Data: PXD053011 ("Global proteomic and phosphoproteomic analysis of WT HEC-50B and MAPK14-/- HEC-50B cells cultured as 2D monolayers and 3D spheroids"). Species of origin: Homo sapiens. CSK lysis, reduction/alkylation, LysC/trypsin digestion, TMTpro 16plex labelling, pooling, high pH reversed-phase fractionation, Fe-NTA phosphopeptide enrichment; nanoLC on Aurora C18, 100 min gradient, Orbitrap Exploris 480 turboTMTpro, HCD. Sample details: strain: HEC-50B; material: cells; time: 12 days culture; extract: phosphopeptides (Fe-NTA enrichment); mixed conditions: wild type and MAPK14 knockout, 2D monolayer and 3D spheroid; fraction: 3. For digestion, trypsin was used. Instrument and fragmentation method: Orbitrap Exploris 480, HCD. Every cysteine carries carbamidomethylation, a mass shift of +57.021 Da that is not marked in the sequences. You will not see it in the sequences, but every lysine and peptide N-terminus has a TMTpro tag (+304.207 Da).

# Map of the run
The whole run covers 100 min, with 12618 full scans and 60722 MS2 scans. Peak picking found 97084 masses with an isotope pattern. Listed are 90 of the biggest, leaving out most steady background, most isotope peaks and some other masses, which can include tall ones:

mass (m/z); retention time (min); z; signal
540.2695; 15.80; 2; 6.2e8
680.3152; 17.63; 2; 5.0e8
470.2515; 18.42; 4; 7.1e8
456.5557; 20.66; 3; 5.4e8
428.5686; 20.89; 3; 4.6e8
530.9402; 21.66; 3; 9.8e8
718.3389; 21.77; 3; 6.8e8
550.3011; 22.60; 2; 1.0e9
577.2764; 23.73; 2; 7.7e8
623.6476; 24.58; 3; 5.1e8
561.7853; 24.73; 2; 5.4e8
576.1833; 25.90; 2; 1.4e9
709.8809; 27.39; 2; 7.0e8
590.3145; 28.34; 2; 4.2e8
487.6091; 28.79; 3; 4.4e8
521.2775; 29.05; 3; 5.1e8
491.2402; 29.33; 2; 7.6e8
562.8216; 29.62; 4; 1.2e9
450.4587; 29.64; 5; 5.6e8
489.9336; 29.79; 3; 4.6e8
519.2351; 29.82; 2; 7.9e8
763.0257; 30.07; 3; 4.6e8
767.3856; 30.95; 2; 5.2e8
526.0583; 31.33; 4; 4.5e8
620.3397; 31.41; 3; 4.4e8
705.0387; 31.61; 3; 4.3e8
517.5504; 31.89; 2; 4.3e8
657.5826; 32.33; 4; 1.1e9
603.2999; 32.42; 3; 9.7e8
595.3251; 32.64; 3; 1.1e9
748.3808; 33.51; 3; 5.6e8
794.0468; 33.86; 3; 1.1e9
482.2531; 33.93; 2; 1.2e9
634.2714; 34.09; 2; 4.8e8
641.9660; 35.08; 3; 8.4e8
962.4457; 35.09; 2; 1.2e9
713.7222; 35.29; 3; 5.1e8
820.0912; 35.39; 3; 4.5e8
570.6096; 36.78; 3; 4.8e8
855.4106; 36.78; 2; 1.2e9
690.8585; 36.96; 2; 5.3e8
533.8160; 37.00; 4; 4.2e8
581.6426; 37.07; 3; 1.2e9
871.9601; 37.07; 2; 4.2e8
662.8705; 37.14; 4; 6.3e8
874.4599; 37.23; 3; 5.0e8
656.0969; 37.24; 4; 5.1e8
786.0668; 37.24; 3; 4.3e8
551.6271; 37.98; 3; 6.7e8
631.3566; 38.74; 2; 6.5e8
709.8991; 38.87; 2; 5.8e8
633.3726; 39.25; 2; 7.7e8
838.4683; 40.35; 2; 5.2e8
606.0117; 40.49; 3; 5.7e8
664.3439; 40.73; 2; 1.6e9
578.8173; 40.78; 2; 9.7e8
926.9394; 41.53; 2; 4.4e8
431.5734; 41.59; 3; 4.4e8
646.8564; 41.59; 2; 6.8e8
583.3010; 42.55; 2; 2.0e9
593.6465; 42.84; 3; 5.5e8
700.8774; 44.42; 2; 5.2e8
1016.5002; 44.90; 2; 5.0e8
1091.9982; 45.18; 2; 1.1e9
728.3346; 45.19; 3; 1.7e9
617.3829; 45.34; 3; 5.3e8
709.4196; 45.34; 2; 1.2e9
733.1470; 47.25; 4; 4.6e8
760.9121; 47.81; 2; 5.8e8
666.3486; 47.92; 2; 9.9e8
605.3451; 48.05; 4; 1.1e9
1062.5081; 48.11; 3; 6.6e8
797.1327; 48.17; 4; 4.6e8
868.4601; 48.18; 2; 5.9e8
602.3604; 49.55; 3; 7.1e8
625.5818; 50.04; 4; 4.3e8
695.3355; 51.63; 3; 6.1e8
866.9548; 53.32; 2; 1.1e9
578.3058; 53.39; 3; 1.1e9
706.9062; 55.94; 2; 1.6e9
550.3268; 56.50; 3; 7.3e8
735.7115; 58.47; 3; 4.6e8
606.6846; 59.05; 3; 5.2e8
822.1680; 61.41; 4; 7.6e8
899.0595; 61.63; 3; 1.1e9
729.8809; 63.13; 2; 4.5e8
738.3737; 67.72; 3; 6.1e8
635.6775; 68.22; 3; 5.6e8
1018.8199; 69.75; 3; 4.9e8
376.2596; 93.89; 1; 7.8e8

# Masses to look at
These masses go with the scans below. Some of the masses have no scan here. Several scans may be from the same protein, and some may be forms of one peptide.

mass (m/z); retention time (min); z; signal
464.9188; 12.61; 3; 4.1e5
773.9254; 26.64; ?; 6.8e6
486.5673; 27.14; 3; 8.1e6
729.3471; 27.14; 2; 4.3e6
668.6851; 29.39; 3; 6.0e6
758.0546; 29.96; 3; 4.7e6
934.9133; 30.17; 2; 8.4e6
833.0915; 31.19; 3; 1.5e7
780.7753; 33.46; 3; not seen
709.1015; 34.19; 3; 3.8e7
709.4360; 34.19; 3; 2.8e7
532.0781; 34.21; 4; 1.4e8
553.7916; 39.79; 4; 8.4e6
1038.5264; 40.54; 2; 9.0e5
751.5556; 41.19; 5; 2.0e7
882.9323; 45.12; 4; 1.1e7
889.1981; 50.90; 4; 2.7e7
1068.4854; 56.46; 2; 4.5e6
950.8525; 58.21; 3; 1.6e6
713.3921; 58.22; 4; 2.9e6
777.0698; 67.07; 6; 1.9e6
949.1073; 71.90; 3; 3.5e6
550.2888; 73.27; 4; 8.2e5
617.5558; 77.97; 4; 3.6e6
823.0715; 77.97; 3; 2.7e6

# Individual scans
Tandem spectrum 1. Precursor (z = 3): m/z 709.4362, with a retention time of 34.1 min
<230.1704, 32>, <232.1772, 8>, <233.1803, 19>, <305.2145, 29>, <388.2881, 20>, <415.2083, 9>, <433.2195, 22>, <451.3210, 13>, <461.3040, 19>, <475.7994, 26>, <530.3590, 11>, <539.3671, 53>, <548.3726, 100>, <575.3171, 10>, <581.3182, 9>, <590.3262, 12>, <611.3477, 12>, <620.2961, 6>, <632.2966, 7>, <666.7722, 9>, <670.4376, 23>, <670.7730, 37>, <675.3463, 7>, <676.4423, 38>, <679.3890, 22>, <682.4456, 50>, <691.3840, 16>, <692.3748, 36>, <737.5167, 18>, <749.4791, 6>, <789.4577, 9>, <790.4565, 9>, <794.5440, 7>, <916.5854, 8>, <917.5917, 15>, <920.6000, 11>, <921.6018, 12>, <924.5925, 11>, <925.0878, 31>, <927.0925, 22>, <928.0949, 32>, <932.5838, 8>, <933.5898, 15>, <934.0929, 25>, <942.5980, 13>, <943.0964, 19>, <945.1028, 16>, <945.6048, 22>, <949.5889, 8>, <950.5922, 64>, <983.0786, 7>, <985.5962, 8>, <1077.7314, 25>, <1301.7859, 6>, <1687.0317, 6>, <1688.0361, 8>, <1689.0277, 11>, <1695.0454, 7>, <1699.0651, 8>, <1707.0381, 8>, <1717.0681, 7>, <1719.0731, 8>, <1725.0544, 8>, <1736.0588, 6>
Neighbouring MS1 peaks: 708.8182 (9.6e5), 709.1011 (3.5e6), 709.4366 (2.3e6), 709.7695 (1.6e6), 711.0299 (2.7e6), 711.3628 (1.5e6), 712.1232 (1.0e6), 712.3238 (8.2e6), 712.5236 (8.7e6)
Match: KGSS[Phospho]PKPK picked at isotope +1, probability 75%
From: G patch domain-containing protein 8 (GPATCH8, Q9UKJ3), if the peptide is right
Explained peaks: 305.2145 = intact tag | 451.3210 = y1 | 475.7994 = b4-98^2 | 530.3590 = y2-18 | 539.3671 = y4^2 | 548.3726 = y2 | 676.4423 = prec-98^3 | 737.5167 = b1 | 789.4577 = b6^2 | 794.5440 = b2 | 950.5922 = b4-98 | 1077.7314 = y4

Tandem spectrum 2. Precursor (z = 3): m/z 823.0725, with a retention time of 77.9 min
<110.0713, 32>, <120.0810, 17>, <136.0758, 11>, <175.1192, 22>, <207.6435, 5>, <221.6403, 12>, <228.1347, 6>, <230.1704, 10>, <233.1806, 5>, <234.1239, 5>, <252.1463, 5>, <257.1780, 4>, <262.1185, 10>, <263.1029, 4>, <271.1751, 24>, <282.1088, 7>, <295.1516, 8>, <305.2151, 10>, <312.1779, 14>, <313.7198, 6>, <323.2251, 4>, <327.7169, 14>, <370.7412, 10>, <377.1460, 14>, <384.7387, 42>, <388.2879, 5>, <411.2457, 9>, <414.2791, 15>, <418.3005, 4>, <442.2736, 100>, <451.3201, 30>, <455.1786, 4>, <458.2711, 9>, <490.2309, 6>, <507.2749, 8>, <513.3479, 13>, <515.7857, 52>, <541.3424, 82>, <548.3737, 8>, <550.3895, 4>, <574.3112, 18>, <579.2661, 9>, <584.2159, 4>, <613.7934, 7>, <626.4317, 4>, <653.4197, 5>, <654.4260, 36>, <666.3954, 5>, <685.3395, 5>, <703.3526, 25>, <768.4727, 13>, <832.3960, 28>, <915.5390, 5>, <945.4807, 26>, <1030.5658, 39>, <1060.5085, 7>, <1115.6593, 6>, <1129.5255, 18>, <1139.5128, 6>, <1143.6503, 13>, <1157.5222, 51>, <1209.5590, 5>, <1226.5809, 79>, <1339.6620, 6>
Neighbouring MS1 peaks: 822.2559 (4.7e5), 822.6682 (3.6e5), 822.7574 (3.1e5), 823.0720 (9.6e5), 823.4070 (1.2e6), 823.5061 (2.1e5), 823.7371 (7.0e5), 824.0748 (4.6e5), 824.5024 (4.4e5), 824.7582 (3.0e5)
Match: HVINFDLPS[Phospho]DIEEYVHR, probability 99%
From: ATP-dependent RNA helicase DDX3X (DDX3X, O00571) (or a close relative)
Explained peaks: 110.0713 = imm. H | 120.0810 = imm. F | 136.0758 = imm. Y | 175.1192 = y1 | 221.6403 = b1^2 | 228.1347 = internal-IN | 234.1239 = internal-NF-28 | 262.1185 = internal-NF | 263.1029 = internal-FD | 271.1751 = b2^2 | 295.1516 = y2-17 | 305.2151 = intact tag | 312.1779 = y2 | 327.7169 = b3^2 | 377.1460 = internal-NFD | 384.7387 = b4^2 | 411.2457 = y3 | 414.2791 = a1 | 442.2736 = b1 | 458.2711 = b5^2 | 490.2309 = internal-INFD | 507.2749 = b6-17^2 | 513.3479 = a2 | 515.7857 = b6^2 | 541.3424 = b2 | 574.3112 = y4 | 613.7934 = y10-98^2 | 626.4317 = a3 | 654.4260 = b3 | 685.3395 = y5-18 | 703.3526 = y5 | 768.4727 = b4 | 832.3960 = y6 | 915.5390 = b5 | 945.4807 = y7 | 1030.5658 = b6 | 1060.5085 = y8 | 1115.6593 = a7 | 1129.5255 = y9-98 | 1143.6503 = b7 | 1226.5809 = y10-98 | 1339.6620 = y11-98

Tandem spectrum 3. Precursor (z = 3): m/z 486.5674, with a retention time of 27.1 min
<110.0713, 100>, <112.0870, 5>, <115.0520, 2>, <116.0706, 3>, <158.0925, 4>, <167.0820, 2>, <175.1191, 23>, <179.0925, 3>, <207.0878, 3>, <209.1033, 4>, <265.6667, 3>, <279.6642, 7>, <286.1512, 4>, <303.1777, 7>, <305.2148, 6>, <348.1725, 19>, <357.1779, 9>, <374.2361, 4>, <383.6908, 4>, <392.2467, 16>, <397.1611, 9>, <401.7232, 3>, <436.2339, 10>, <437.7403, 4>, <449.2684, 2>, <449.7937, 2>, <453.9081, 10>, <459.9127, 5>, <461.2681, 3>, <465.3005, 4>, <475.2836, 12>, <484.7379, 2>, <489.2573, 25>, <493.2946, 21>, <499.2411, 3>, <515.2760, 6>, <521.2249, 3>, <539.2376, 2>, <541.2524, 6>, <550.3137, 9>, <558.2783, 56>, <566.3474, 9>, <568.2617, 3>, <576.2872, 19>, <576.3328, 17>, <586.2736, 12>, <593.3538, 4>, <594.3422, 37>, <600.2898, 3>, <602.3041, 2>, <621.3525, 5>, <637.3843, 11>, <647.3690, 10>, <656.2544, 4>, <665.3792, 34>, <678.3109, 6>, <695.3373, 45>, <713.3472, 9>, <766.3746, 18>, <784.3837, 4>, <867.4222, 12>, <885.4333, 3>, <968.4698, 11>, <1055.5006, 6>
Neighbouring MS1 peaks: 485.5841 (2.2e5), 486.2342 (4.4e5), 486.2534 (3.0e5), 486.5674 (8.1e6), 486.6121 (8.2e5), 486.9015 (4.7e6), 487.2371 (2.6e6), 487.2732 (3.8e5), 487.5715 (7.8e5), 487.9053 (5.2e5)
Match: STTAHS[Phospho]WQR, probability 99%
From: G patch domain-containing protein 8 (GPATCH8, Q9UKJ3)
Explained peaks: 110.0713 = imm. H | 112.0870 = imm. R-17 | 158.0925 = y1-17 | 175.1191 = y1 | 209.1033 = internal-AH | 286.1512 = y2-17 | 303.1777 = y2 | 305.2148 = intact tag | 348.1725 = y5-98^2 | 383.6908 = y6-98^2 | 392.2467 = b1 | 397.1611 = y5^2 | 401.7232 = b5^2 | 436.2339 = b6-98^2 | 453.9081 = prec-98^3 | 465.3005 = a2 | 475.2836 = b2-18 | 484.7379 = y8-98^2 | 489.2573 = y3 | 493.2946 = b2 | 558.2783 = y4-98 | 566.3474 = a3 | 576.3328 = b3-18 | 594.3422 = b3 | 637.3843 = a4 | 647.3690 = b4-18 | 656.2544 = y4 | 665.3792 = b4 | 695.3373 = y5-98 | 766.3746 = y6-98 | 867.4222 = y7-98 | 968.4698 = y8-98

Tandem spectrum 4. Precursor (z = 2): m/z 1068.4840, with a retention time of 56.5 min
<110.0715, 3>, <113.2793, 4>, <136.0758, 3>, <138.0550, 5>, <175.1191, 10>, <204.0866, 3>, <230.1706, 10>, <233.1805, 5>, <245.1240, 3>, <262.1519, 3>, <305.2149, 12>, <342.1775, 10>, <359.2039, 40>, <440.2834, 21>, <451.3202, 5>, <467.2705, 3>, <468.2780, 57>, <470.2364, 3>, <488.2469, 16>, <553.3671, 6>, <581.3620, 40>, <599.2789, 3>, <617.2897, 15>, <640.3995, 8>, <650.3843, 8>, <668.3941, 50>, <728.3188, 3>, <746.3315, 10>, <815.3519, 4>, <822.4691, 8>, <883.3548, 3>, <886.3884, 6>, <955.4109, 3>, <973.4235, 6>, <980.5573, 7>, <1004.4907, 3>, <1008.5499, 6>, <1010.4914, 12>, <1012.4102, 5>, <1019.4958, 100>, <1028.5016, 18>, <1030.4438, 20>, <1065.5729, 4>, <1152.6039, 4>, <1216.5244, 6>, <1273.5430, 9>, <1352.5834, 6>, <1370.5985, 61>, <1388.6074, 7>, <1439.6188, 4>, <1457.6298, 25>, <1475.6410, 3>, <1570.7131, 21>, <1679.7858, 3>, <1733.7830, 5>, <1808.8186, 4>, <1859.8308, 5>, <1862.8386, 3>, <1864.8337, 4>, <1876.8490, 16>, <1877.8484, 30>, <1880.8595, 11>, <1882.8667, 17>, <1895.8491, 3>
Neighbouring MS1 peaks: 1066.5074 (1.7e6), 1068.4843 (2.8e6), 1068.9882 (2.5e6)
Match: YLSPGWGSAS[Phospho]EEEPSR, probability 99%
From: La-related protein 6 (LARP6, Q9BRS8)
Explained peaks: 136.0758 = imm. Y | 175.1191 = y1 | 245.1240 = y2-17 | 262.1519 = y2 | 305.2149 = intact tag | 342.1775 = y3-17 | 359.2039 = y3 | 440.2834 = a1 | 468.2780 = b1 | 470.2364 = y4-18 | 488.2469 = y4 | 553.3671 = a2 | 581.3620 = b2 | 599.2789 = y5-18 | 617.2897 = y5 | 640.3995 = a3 | 650.3843 = b3-18 | 668.3941 = b3 | 728.3188 = y6-18 | 746.3315 = y6 | 815.3519 = y7-98 | 822.4691 = b5 | 886.3884 = y8-98 | 973.4235 = y9-98 | 980.5573 = a6 | 1008.5499 = b6 | 1019.4958 = prec-98^2 | 1030.4438 = y10-98 | 1065.5729 = b7 | 1152.6039 = b8 | 1216.5244 = y11-98 | 1273.5430 = y12-98 | 1370.5985 = y13-98 | 1457.6298 = y14-98 | 1570.7131 = y15-98 | 1679.7858 = b13-98

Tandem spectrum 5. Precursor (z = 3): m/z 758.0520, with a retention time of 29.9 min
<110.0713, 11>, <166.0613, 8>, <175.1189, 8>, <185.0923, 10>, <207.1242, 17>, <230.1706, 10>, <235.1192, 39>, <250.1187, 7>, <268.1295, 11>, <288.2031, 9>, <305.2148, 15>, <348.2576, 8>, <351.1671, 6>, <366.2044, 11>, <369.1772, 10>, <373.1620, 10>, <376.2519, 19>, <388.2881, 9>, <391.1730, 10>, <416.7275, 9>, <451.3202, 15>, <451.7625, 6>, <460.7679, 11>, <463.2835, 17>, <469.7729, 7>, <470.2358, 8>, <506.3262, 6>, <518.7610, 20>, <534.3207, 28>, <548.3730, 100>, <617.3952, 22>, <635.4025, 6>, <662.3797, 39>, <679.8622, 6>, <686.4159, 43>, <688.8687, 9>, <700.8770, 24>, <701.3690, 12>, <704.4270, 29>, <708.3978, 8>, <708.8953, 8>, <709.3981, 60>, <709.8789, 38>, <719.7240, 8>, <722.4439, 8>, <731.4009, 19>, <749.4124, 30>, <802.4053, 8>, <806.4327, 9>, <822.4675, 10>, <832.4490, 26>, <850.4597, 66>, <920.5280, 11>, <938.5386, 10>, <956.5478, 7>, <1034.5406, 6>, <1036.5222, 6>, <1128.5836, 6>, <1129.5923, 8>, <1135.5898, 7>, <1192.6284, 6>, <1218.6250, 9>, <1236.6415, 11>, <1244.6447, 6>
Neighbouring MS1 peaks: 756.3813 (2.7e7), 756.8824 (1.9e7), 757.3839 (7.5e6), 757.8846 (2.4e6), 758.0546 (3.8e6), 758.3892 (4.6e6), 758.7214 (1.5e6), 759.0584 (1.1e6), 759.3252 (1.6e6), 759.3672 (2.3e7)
Match: ASAQSTPSTTPHSS[Phospho]PK, probability 70%; alternatively ASAQSTPSTTPHS[Phospho]SPK, probability 25%
The peaks do not settle the modification site.
From: Putative monooxygenase p33MONOX (KIAA1191, Q96A73)
Explained peaks (top candidate): 110.0713 = imm. H | 185.0923 = internal-PS | 207.1242 = internal-PH-28 | 235.1192 = internal-PH | 305.2148 = intact tag | 348.2576 = a1 | 376.2519 = b1 | 451.3202 = y1 | 463.2835 = b2 | 469.7729 = y6-98^2 | 470.2358 = y5^2 | 506.3262 = a3 | 518.7610 = y6^2 | 534.3207 = b3 | 548.3730 = y2 | 617.3952 = y3-98 | 662.3797 = b4 | 704.4270 = y4-98 | 731.4009 = b5-18 | 749.4124 = b5 | 802.4053 = y4 | 822.4675 = a6 | 832.4490 = b6-18 | 850.4597 = b6 | 938.5386 = y6-98 | 1034.5406 = b8 | 1036.5222 = y6 | 1135.5898 = b9 | 1218.6250 = b10-18 | 1236.6415 = b10

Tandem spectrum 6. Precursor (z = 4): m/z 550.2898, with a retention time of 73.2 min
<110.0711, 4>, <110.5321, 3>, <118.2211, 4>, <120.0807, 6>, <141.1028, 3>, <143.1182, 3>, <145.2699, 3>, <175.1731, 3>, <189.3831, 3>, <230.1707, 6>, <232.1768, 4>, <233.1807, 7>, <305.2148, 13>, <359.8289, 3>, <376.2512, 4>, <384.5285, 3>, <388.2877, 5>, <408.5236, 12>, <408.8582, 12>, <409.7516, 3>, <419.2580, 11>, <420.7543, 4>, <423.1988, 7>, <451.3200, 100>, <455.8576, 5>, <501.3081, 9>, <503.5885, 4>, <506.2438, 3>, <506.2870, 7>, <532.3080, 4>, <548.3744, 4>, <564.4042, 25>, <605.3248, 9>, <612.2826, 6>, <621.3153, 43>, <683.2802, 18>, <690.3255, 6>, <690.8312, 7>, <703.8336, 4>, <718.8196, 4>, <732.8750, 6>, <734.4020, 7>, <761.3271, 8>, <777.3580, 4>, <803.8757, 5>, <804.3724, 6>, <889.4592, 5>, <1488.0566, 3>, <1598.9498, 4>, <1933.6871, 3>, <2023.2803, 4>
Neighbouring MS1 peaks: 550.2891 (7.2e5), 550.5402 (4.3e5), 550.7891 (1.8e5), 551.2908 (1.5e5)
Match: no peptide assigned

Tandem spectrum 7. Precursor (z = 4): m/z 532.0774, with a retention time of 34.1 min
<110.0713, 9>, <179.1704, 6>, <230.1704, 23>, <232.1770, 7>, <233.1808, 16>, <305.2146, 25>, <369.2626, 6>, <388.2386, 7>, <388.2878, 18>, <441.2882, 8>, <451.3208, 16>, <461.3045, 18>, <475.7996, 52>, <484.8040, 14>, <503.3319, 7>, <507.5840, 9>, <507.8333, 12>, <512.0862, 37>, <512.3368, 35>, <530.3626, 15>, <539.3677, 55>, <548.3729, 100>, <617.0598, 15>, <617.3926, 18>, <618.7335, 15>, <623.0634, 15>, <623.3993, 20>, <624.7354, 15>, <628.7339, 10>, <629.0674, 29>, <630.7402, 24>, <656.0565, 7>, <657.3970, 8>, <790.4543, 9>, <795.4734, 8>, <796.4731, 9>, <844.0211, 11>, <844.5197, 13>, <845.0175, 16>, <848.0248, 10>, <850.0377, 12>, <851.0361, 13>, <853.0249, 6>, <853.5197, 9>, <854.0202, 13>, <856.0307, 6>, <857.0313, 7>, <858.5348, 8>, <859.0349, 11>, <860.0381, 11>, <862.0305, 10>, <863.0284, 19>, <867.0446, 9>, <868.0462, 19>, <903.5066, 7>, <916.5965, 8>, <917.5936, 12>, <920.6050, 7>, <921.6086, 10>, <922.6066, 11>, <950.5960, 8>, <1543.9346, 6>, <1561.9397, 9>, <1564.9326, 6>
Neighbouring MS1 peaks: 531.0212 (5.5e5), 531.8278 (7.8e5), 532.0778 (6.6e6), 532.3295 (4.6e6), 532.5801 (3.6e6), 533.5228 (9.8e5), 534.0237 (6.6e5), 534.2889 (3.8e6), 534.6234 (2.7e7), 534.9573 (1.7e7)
Match: KGSS[Phospho]PKPK, probability 98%
From: G patch domain-containing protein 8 (GPATCH8, Q9UKJ3)
Explained peaks: 305.2146 = intact tag | 369.2626 = b1^2 | 441.2882 = b3^2 | 451.3208 = y1 | 475.7996 = b4-98^2 | 507.5840 = prec-98^4 | 507.8333 = prec-98^4 isotope | 530.3626 = y2-18 | 539.3677 = y4^2 | 548.3729 = y2 | 617.3926 = y6-98^2 | 950.5960 = b4-98

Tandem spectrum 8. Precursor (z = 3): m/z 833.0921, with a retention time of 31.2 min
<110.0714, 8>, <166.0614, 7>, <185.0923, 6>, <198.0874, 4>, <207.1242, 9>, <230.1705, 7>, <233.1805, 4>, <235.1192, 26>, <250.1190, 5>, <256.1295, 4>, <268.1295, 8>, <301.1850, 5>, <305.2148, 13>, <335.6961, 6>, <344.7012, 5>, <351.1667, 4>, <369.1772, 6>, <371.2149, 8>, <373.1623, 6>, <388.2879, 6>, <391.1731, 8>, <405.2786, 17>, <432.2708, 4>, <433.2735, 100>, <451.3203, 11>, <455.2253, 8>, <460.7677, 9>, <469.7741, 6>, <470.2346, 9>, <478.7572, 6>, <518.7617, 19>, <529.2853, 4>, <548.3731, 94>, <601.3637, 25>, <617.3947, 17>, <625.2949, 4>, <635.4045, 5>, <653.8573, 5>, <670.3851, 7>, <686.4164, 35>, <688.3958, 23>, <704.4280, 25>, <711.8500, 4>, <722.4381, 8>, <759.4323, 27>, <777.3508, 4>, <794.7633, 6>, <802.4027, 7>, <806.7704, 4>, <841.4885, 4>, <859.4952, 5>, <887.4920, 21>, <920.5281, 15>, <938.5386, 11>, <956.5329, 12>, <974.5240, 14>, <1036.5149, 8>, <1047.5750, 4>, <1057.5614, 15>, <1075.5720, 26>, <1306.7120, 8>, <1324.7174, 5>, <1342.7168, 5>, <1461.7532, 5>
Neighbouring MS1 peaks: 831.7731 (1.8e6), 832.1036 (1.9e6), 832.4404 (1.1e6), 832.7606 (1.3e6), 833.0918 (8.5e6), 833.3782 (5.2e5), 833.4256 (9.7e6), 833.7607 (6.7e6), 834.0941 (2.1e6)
Match: QPASAQSTPSTTPHSS[Phospho]PK, probability 60%; alternatively QPASAQSTPSTTPHS[Phospho]SPK, probability 35%
The peaks do not settle the modification site.
From: Putative monooxygenase p33MONOX (KIAA1191, Q96A73)
Explained peaks (top candidate): 110.0714 = imm. H | 185.0923 = internal-PS | 207.1242 = internal-PH-28 | 235.1192 = internal-PH | 256.1295 = internal-PAS | 305.2148 = intact tag | 405.2786 = a1 | 433.2735 = b1 | 451.3203 = y1 | 455.2253 = internal-PASAQ | 469.7741 = y6-98^2 | 470.2346 = y5^2 | 518.7617 = y6^2 | 548.3731 = y2 | 601.3637 = b3 | 617.3947 = y3-98 | 670.3851 = b4-18 | 688.3958 = b4 | 704.4280 = y4-98 | 711.8500 = y10^2 | 759.4323 = b5 | 802.4027 = y4 | 841.4885 = y5-98 | 859.4952 = a6 | 887.4920 = b6 | 938.5386 = y6-98 | 974.5240 = b7 | 1036.5149 = y6 | 1047.5750 = a8 | 1057.5614 = b8-18 | 1075.5720 = b8 | 1324.7174 = y10-98 | 1461.7532 = b12

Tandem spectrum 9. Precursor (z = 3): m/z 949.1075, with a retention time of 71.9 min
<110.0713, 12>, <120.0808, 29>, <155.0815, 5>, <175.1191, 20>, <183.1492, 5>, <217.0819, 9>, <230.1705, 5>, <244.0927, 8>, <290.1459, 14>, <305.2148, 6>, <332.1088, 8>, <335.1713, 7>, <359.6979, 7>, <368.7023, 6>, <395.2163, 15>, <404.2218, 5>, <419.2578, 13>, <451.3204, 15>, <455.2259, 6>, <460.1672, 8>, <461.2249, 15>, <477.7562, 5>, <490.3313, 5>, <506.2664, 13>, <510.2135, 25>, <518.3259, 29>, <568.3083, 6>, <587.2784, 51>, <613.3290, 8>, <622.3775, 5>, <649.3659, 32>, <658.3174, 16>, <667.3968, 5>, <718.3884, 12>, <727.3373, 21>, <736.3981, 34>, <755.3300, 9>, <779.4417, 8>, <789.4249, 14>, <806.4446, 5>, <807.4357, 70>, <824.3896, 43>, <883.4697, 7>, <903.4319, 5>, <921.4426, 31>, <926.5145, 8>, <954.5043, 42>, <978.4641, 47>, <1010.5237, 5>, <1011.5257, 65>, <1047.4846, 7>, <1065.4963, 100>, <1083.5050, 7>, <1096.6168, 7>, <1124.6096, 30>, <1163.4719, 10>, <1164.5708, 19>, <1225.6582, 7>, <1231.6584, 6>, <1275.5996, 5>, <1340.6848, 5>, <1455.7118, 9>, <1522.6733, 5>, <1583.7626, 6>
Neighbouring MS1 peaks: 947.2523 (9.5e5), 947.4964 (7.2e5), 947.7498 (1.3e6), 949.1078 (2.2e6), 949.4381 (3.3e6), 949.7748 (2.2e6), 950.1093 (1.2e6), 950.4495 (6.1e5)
Match: NVMSAFGLTDDQVSGPPS[Phospho]APAEDR, probability 99%
From: Protein TFG (TFG, Q92734)
Explained peaks: 120.0808 = imm. F | 155.0815 = internal-GP | 175.1191 = y1 | 217.0819 = internal-TD | 244.0927 = internal-DQ | 290.1459 = y2 | 305.2148 = intact tag | 332.1088 = internal-TDD | 419.2578 = b1 | 460.1672 = internal-TDDQ | 461.2249 = y9-98^2 | 490.3313 = a2 | 510.2135 = y9^2 | 518.3259 = b2 | 587.2784 = y5 | 649.3659 = b3 | 658.3174 = y6 | 718.3884 = b4-18 | 727.3373 = y7-98 | 736.3981 = b4 | 779.4417 = a5 | 789.4249 = b5-18 | 807.4357 = b5 | 824.3896 = y8-98 | 921.4426 = y9-98 | 926.5145 = a6 | 954.5043 = b6 | 978.4641 = y10-98 | 1011.5257 = b7 | 1065.4963 = y11-98 | 1096.6168 = a8 | 1124.6096 = b8 | 1163.4719 = y11 | 1164.5708 = y12-98 | 1225.6582 = b9 | 1340.6848 = b10 | 1455.7118 = b11 | 1522.6733 = y15-98 | 1583.7626 = b12

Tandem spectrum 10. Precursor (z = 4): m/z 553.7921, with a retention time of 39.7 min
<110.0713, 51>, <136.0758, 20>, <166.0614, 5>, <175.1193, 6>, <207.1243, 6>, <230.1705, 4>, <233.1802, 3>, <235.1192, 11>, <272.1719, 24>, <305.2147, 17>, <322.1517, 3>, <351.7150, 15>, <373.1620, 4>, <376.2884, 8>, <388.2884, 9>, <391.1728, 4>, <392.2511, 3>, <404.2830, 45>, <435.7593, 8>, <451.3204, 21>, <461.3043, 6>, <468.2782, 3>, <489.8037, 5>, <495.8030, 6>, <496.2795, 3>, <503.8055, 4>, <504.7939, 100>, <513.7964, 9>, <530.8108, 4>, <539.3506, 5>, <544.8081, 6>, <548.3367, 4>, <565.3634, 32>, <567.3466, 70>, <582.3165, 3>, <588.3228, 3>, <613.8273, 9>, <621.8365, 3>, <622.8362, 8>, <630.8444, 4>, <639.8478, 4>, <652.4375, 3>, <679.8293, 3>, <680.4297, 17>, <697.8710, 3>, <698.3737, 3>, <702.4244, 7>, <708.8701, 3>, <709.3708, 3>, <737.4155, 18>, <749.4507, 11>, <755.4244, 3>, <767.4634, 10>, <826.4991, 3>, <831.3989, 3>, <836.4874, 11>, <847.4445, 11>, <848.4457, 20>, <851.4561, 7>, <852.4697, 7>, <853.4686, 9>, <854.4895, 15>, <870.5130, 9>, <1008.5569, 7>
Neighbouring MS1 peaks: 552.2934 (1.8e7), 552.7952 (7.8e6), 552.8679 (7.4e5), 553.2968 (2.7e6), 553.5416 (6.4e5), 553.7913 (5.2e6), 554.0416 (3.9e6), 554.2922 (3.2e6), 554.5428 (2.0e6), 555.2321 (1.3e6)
Match: VYISSPHSS[Phospho]PAHNK, probability 90%; alternatively VYISSPHS[Phospho]SPAHNK, probability 10%
The peaks do not settle the modification site.
From: WD repeat-containing protein 11 (WDR11, Q9BZH6)
Explained peaks (top candidate): 110.0713 = imm. H | 136.0758 = imm. Y | 207.1243 = internal-PH-28 | 235.1192 = internal-PH | 305.2147 = intact tag | 322.1517 = internal-SPH | 351.7150 = y3^2 | 376.2884 = a1 | 404.2830 = b1 | 435.7593 = y5^2 | 451.3204 = y1 | 539.3506 = a2 | 544.8081 = b7^2 | 548.3367 = y2-17 | 565.3634 = y2 | 567.3466 = b2 | 582.3165 = y8-98^2 | 588.3228 = b8^2 | 622.8362 = b9-98^2 | 630.8444 = y9-98^2 | 652.4375 = a3 | 679.8293 = y9^2 | 680.4297 = b3 | 702.4244 = y3 | 749.4507 = b4-18 | 767.4634 = b4 | 826.4991 = a5 | 836.4874 = b5-18 | 854.4895 = b5 | 870.5130 = y5

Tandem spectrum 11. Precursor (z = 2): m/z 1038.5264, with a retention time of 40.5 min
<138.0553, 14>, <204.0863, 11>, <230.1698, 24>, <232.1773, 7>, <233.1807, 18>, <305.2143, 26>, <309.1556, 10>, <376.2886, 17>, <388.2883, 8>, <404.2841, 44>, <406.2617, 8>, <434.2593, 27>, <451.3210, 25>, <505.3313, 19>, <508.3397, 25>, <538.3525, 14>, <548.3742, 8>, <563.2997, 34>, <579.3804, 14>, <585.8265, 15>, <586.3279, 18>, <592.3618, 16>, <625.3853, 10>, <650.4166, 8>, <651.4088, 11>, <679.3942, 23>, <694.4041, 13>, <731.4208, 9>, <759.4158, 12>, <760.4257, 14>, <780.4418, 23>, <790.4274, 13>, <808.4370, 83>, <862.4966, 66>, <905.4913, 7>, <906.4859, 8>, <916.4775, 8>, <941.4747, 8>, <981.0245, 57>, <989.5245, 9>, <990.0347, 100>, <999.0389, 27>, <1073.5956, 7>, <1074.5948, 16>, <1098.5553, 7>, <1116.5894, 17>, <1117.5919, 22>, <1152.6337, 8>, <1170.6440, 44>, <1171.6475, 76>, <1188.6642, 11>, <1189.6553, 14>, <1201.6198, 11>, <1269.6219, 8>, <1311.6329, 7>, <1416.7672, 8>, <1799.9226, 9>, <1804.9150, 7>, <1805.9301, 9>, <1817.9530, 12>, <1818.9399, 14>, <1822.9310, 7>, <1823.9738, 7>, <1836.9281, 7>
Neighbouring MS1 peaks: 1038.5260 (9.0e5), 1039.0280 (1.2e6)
Match: VTSSEPPNPAS[Phospho]SSK, probability 95%
From: UBX domain-containing protein 4 (UBXN4, Q92575)
Explained peaks: 305.2143 = intact tag | 309.1556 = internal-PPN | 376.2886 = a1 | 404.2841 = b1 | 451.3210 = y1 | 505.3313 = b2 | 538.3525 = y2 | 585.8265 = y9-98^2 | 586.3279 = y9-98^2 isotope | 592.3618 = b3 | 625.3853 = y3 | 679.3942 = b4 | 694.4041 = y4-98 | 780.4418 = a5 | 790.4274 = b5-18 | 808.4370 = b5 | 862.4966 = y6-98 | 905.4913 = b6 | 1073.5956 = y8-98 | 1116.5894 = b8 | 1117.5919 = b8 isotope | 1170.6440 = y9-98

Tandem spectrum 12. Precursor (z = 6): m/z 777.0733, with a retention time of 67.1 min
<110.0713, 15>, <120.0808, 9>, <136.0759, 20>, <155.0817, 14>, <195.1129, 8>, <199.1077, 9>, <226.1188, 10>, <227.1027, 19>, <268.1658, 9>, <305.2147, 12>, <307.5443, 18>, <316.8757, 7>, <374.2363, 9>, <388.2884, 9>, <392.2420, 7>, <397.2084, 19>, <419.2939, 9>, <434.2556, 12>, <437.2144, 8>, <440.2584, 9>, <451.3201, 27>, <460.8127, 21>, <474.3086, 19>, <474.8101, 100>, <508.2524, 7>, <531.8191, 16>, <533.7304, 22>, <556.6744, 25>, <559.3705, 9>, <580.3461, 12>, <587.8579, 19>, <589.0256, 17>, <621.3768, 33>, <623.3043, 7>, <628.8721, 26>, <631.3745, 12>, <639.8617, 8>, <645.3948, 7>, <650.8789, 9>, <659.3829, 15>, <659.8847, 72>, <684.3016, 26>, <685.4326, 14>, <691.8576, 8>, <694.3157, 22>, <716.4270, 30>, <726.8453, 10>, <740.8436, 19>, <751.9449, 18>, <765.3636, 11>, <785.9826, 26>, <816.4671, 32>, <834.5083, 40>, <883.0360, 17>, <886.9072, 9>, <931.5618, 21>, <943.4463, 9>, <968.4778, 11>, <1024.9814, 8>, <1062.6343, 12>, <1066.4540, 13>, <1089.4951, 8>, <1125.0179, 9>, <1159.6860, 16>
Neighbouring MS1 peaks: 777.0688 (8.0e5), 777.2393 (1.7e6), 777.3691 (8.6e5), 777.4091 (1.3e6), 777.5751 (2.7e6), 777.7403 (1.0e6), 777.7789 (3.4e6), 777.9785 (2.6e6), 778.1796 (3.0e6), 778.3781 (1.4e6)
Match: SPSHS[Phospho]GEPFGLPGLEPEPGGPQAGEPPPPLAGDKPHK, probability 40%; alternatively SPS[Phospho]HSGEPFGLPGLEPEPGGPQAGEPPPPLAGDKPHK, probability 35%; alternatively S[Phospho]PSHSGEPFGLPGLEPEPGGPQAGEPPPPLAGDKPHK, probability 15%
The peaks do not settle the modification site.
From: Zinc finger protein 48 (ZNF48, Q96MX3)
Explained peaks (top candidate): 110.0713 = imm. H | 120.0808 = imm. F | 268.1658 = internal-GLP | 305.2147 = intact tag | 392.2420 = b1 | 397.2084 = internal-PGLE | 437.2144 = internal-PGGPQ | 451.3201 = y1 | 508.2524 = internal-PGGPQA | 533.7304 = b7^2 | 556.6744 = y10^3 | 559.3705 = y4^2 | 589.0256 = y11^3 | 621.3768 = y12^3 | 623.3043 = internal-PGLEPE | 645.3948 = y6^2 | 684.3016 = b10^2 | 685.4326 = y3 | 691.8576 = b11-98^2 | 740.8436 = b11^2 | 785.9826 = y9^2 | 834.5083 = y10^2 | 883.0360 = y11^2 | 931.5618 = y12^2 | 968.4778 = b7-98 | 1066.4540 = b7

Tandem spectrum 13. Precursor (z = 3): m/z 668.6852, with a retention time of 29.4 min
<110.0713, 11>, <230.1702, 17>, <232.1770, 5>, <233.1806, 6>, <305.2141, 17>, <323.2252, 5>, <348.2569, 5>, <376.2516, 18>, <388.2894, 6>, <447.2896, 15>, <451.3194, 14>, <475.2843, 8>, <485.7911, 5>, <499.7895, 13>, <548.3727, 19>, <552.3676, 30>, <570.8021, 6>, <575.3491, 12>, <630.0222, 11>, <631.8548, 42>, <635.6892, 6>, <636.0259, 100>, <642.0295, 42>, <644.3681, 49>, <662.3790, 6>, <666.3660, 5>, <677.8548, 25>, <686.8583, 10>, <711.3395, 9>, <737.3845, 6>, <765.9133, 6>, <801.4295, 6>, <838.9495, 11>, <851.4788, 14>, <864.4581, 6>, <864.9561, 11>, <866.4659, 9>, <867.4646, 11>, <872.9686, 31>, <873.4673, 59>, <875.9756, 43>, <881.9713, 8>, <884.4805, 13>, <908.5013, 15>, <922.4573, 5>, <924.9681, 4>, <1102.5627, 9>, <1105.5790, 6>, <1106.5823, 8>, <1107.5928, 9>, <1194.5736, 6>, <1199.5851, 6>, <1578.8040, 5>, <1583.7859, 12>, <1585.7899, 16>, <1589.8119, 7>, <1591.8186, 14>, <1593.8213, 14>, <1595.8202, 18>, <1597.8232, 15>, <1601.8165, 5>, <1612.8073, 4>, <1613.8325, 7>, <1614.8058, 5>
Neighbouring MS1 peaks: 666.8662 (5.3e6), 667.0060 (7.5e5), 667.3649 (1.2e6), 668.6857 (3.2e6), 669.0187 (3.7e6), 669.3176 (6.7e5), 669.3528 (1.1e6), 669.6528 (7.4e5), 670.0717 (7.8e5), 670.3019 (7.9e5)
Match: AAQS[Phospho]PTRGPSDTK, probability 98%
From: Smoothelin (SMTN, P53814)
Explained peaks: 305.2141 = intact tag | 348.2569 = a1 | 376.2516 = b1 | 447.2896 = b2 | 451.3194 = y1 | 499.7895 = b7-98^2 | 552.3676 = y2 | 575.3491 = b3 | 631.8548 = y9^2 | 636.0259 = prec-98^3 | 644.3681 = b4-98 | 666.3660 = y10-98^2 | 677.8548 = b11-98^2 | 765.9133 = y12-98^2 | 851.4788 = y5 | 908.5013 = y6

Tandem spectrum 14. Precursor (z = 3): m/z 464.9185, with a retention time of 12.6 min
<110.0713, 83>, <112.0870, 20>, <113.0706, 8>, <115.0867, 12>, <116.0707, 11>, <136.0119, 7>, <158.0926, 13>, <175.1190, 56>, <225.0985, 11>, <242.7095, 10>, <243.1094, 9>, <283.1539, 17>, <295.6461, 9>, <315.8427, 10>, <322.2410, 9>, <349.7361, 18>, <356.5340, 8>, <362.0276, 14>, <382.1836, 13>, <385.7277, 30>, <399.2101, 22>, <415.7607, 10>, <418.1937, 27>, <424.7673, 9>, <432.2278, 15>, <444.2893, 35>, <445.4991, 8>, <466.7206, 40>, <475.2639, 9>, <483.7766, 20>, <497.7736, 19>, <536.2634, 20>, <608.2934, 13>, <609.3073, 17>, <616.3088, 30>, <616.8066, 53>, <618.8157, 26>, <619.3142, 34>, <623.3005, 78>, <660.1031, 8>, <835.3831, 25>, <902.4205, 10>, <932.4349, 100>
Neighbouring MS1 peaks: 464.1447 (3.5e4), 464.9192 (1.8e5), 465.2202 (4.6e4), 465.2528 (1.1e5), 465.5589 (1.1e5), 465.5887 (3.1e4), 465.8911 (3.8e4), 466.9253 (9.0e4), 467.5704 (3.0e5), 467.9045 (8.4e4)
Match: RPPDSHHSR, probability 99%
From: Serine/arginine-rich splicing factor 2 (SRSF2, Q01130)
Explained peaks: 110.0713 = imm. H | 112.0870 = imm. R-17 | 158.0926 = y1-17 | 175.1190 = y1 | 225.0985 = internal-SH | 382.1836 = y3-17 | 385.7277 = b4^2 | 399.2101 = y3 | 418.1937 = y7^2 | 466.7206 = y8^2 | 497.7736 = b6^2 | 536.2634 = y4 | 623.3005 = y5 | 835.3831 = y7 | 932.4349 = y8

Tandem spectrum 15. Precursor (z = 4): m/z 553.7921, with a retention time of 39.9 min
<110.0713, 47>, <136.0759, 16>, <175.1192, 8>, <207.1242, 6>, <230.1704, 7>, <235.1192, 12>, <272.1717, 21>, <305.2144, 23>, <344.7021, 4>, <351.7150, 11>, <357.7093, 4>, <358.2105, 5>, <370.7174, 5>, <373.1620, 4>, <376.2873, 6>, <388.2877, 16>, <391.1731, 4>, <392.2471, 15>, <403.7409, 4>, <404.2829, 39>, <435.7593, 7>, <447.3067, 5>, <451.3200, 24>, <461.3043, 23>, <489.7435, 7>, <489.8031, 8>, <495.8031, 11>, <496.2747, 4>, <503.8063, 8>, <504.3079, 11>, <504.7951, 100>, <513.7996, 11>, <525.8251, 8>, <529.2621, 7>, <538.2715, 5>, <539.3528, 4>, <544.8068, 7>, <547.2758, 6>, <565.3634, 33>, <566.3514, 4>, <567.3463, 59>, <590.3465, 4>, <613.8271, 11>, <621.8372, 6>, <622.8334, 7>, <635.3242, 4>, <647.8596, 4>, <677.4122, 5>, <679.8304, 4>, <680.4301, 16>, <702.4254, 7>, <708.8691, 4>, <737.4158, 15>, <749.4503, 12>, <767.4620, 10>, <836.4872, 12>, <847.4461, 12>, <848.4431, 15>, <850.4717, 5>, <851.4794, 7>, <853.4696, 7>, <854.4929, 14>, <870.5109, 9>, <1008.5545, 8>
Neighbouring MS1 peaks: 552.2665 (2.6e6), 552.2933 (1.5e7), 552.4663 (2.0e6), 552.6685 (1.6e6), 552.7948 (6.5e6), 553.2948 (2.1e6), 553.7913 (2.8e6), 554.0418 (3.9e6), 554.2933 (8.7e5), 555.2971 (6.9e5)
The same precursor as scan 10 and at about the same time. The peaks in common include that scan's b7^2, y1, y2, y3, y3^2, y5, y5^2 and y9^2.
Match: VYISSPHSS[Phospho]PAHNK, probability 65%; alternatively VYISSPHS[Phospho]SPAHNK, probability 30%
The peaks do not settle the modification site.
From: WD repeat-containing protein 11 (WDR11, Q9BZH6)
Explained peaks (top candidate): 110.0713 = imm. H | 136.0759 = imm. Y | 207.1242 = internal-PH-28 | 235.1192 = internal-PH | 305.2144 = intact tag | 351.7150 = y3^2 | 376.2873 = a1 | 404.2829 = b1 | 435.7593 = y5^2 | 451.3200 = y1 | 539.3528 = a2 | 544.8068 = b7^2 | 565.3634 = y2 | 567.3463 = b2 | 622.8334 = b9-98^2 | 679.8304 = y9^2 | 680.4301 = b3 | 702.4254 = y3 | 749.4503 = b4-18 | 767.4620 = b4 | 836.4872 = b5-18 | 854.4929 = b5 | 870.5109 = y5

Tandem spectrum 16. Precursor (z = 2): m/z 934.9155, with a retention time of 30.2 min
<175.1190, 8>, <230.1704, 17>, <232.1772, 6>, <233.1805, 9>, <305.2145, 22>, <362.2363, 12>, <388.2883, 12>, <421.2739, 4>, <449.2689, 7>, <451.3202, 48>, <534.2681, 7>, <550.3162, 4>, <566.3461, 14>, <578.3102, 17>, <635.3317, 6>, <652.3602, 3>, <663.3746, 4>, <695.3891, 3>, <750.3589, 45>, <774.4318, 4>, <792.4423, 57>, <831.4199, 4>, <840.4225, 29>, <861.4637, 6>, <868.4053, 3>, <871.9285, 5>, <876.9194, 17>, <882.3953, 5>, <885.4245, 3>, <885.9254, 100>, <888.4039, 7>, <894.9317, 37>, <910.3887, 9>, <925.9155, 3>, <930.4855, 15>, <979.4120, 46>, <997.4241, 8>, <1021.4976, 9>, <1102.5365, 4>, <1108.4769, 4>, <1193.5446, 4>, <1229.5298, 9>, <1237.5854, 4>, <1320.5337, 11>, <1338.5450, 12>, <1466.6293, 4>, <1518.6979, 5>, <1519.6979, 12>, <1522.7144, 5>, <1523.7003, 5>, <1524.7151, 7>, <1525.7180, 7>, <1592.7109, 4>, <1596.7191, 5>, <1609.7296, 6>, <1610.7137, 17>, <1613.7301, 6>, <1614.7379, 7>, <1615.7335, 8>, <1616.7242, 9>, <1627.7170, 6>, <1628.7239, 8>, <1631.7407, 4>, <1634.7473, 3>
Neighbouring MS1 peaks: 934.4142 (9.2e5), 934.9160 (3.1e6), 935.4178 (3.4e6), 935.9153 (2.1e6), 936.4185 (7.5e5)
Match: GSEGDCS[Phospho]PEDK, probability 99%
From: G patch domain-containing protein 8 (GPATCH8, Q9UKJ3)
Explained peaks: 305.2145 = intact tag | 362.2363 = b1 | 421.2739 = a2 | 449.2689 = b2 | 451.3202 = y1 | 550.3162 = a3 | 566.3461 = y2 | 578.3102 = b3 | 635.3317 = b4 | 695.3891 = y3 | 750.3589 = b5 | 774.4318 = y4-18 | 792.4423 = y4 | 861.4637 = y5-98 | 882.3953 = a6 | 885.9254 = prec-98^2 | 910.3887 = b6 | 925.9155 = prec-18^2 | 979.4120 = b7-98 | 1021.4976 = y6-98 | 1193.5446 = y8-98 | 1320.5337 = b10-98

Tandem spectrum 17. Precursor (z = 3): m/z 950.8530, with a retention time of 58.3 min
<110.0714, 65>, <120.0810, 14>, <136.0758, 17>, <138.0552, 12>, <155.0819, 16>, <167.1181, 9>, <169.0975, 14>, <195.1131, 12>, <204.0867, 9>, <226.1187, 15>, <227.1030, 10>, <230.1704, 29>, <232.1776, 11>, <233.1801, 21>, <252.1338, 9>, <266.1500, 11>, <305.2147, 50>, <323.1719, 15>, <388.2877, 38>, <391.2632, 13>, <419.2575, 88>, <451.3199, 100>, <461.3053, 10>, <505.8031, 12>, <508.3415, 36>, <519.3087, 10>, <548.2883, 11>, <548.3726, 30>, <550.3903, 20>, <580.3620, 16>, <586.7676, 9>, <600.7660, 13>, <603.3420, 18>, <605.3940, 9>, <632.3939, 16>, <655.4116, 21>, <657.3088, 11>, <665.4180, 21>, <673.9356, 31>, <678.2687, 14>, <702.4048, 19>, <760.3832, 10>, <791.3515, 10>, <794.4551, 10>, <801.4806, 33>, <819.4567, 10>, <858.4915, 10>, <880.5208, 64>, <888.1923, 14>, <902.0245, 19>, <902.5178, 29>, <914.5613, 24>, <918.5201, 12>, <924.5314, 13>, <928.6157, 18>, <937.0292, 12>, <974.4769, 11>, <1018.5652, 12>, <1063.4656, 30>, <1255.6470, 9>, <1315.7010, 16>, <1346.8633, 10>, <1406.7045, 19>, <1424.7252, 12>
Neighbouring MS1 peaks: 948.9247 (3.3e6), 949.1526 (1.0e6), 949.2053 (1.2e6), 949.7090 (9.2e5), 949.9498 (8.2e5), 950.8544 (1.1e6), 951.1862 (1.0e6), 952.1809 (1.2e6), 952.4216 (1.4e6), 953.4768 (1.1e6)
Match: NPSVVIKPEACS[Phospho]PQFGK, probability 99%
From: ATR-interacting protein (ATRIP, Q8WXE1)
Explained peaks: 120.0810 = imm. F | 226.1187 = internal-PQ | 227.1030 = internal-PE | 305.2147 = intact tag | 391.2632 = a1 | 419.2575 = b1 | 451.3199 = y1 | 508.3415 = y2 | 603.3420 = b3 | 655.4116 = y3 | 665.4180 = b7-17^2 | 673.9356 = b7^2 | 702.4048 = b4 | 801.4806 = b5 | 880.5208 = y5 | 902.5178 = b11^2 | 914.5613 = b6 | 928.6157 = internal-PSVVIK | 937.0292 = b12-98^2 | 1346.8633 = b7 | 1406.7045 = y10-98

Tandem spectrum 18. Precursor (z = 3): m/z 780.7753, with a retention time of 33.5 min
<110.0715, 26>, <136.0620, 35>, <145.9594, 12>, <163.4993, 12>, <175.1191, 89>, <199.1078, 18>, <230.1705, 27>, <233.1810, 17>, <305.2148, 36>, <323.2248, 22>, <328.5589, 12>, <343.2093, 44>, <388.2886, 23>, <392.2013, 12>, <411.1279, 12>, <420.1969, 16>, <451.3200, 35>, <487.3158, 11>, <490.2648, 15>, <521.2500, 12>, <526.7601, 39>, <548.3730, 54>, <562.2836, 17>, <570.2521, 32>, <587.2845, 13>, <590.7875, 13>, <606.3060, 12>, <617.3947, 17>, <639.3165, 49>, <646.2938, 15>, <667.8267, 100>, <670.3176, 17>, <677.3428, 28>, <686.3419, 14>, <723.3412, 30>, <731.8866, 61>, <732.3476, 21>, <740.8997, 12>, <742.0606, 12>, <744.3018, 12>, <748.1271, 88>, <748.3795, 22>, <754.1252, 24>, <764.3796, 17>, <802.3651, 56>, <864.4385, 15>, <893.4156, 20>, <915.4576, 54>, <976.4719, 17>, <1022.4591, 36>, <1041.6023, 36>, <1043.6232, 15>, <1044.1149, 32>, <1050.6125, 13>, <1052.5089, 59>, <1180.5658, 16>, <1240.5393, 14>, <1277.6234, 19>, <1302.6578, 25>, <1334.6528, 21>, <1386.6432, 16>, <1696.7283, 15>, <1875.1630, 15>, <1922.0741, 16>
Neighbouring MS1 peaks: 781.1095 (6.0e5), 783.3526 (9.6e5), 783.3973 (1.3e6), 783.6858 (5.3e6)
Match: LKDPPQGY[Phospho]FGPK picked at isotope +1, probability 35%
From: G patch domain-containing protein 8 (GPATCH8, Q9UKJ3), if the peptide is right
Explained peaks: 305.2148 = intact tag | 451.3200 = y1 | 526.7601 = y6^2 | 548.3730 = y2 | 590.7875 = y7^2 | 639.3165 = y8^2 | 1052.5089 = y6 | 1180.5658 = y7 | 1277.6234 = y8

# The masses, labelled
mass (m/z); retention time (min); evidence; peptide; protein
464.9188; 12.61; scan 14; RPPDSHHSR; SRSF2
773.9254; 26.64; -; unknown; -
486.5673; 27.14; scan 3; STTAHS[Phospho]WQR; GPATCH8
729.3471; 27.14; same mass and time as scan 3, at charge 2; STTAHS[Phospho]WQR; GPATCH8
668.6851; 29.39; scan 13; AAQS[Phospho]PTRGPSDTK; SMTN
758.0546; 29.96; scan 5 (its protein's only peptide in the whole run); ASAQSTPSTTPHSS[Phospho]PK (site uncertain); KIAA1191 (rests on one peptide)
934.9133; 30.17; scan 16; GSEGDCS[Phospho]PEDK; GPATCH8
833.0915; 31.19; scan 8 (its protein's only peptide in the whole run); QPASAQSTPSTTPHSS[Phospho]PK (site uncertain); KIAA1191 (rests on one peptide)
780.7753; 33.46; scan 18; LKDPPQGY[Phospho]FGPK picked at isotope +1 (only a guess); GPATCH8, if the peptide is right
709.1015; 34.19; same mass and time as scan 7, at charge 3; KGSS[Phospho]PKPK; GPATCH8
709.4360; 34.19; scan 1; KGSS[Phospho]PKPK picked at isotope +1 (uncertain); GPATCH8, if the peptide is right
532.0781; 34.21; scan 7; KGSS[Phospho]PKPK; GPATCH8
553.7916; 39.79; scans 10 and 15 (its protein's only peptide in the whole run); VYISSPHSS[Phospho]PAHNK (site uncertain); WDR11 (rests on one peptide)
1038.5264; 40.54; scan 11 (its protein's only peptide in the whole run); VTSSEPPNPAS[Phospho]SSK; UBXN4 (rests on one peptide)
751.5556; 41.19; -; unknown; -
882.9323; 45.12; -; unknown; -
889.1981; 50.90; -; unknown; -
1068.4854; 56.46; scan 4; YLSPGWGSAS[Phospho]EEEPSR; LARP6
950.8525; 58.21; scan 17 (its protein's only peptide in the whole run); NPSVVIKPEACS[Phospho]PQFGK; ATRIP (rests on one peptide)
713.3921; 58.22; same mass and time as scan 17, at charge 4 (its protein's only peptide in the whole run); NPSVVIKPEACS[Phospho]PQFGK; ATRIP (rests on one peptide)
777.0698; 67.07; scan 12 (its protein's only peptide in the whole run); SPSHS[Phospho]GEPFGLPGLEPEPGGPQAGEPPPPLAGDKPHK (site uncertain); ZNF48 (rests on one peptide)
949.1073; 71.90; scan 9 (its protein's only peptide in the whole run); NVMSAFGLTDDQVSGPPS[Phospho]APAEDR; TFG (rests on one peptide)
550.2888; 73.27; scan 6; unknown; -
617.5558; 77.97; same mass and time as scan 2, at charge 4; HVINFDLPS[Phospho]DIEEYVHR; DDX3X (or a close relative)
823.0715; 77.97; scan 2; HVINFDLPS[Phospho]DIEEYVHR; DDX3X (or a close relative)

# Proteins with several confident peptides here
- Scans 3, 7 and 16: 3 peptides of G patch domain-containing protein 8 (GPATCH8, Q9UKJ3). These scans cover residues 436-443, 976-984 and 1075-1085 of its 1502 residues. Scans 1 and 18 may belong here too.
- Scans 5 and 8: 2 peptides of Putative monooxygenase p33MONOX (KIAA1191, Q96A73). These scans cover residues 168-185 of its 305 residues.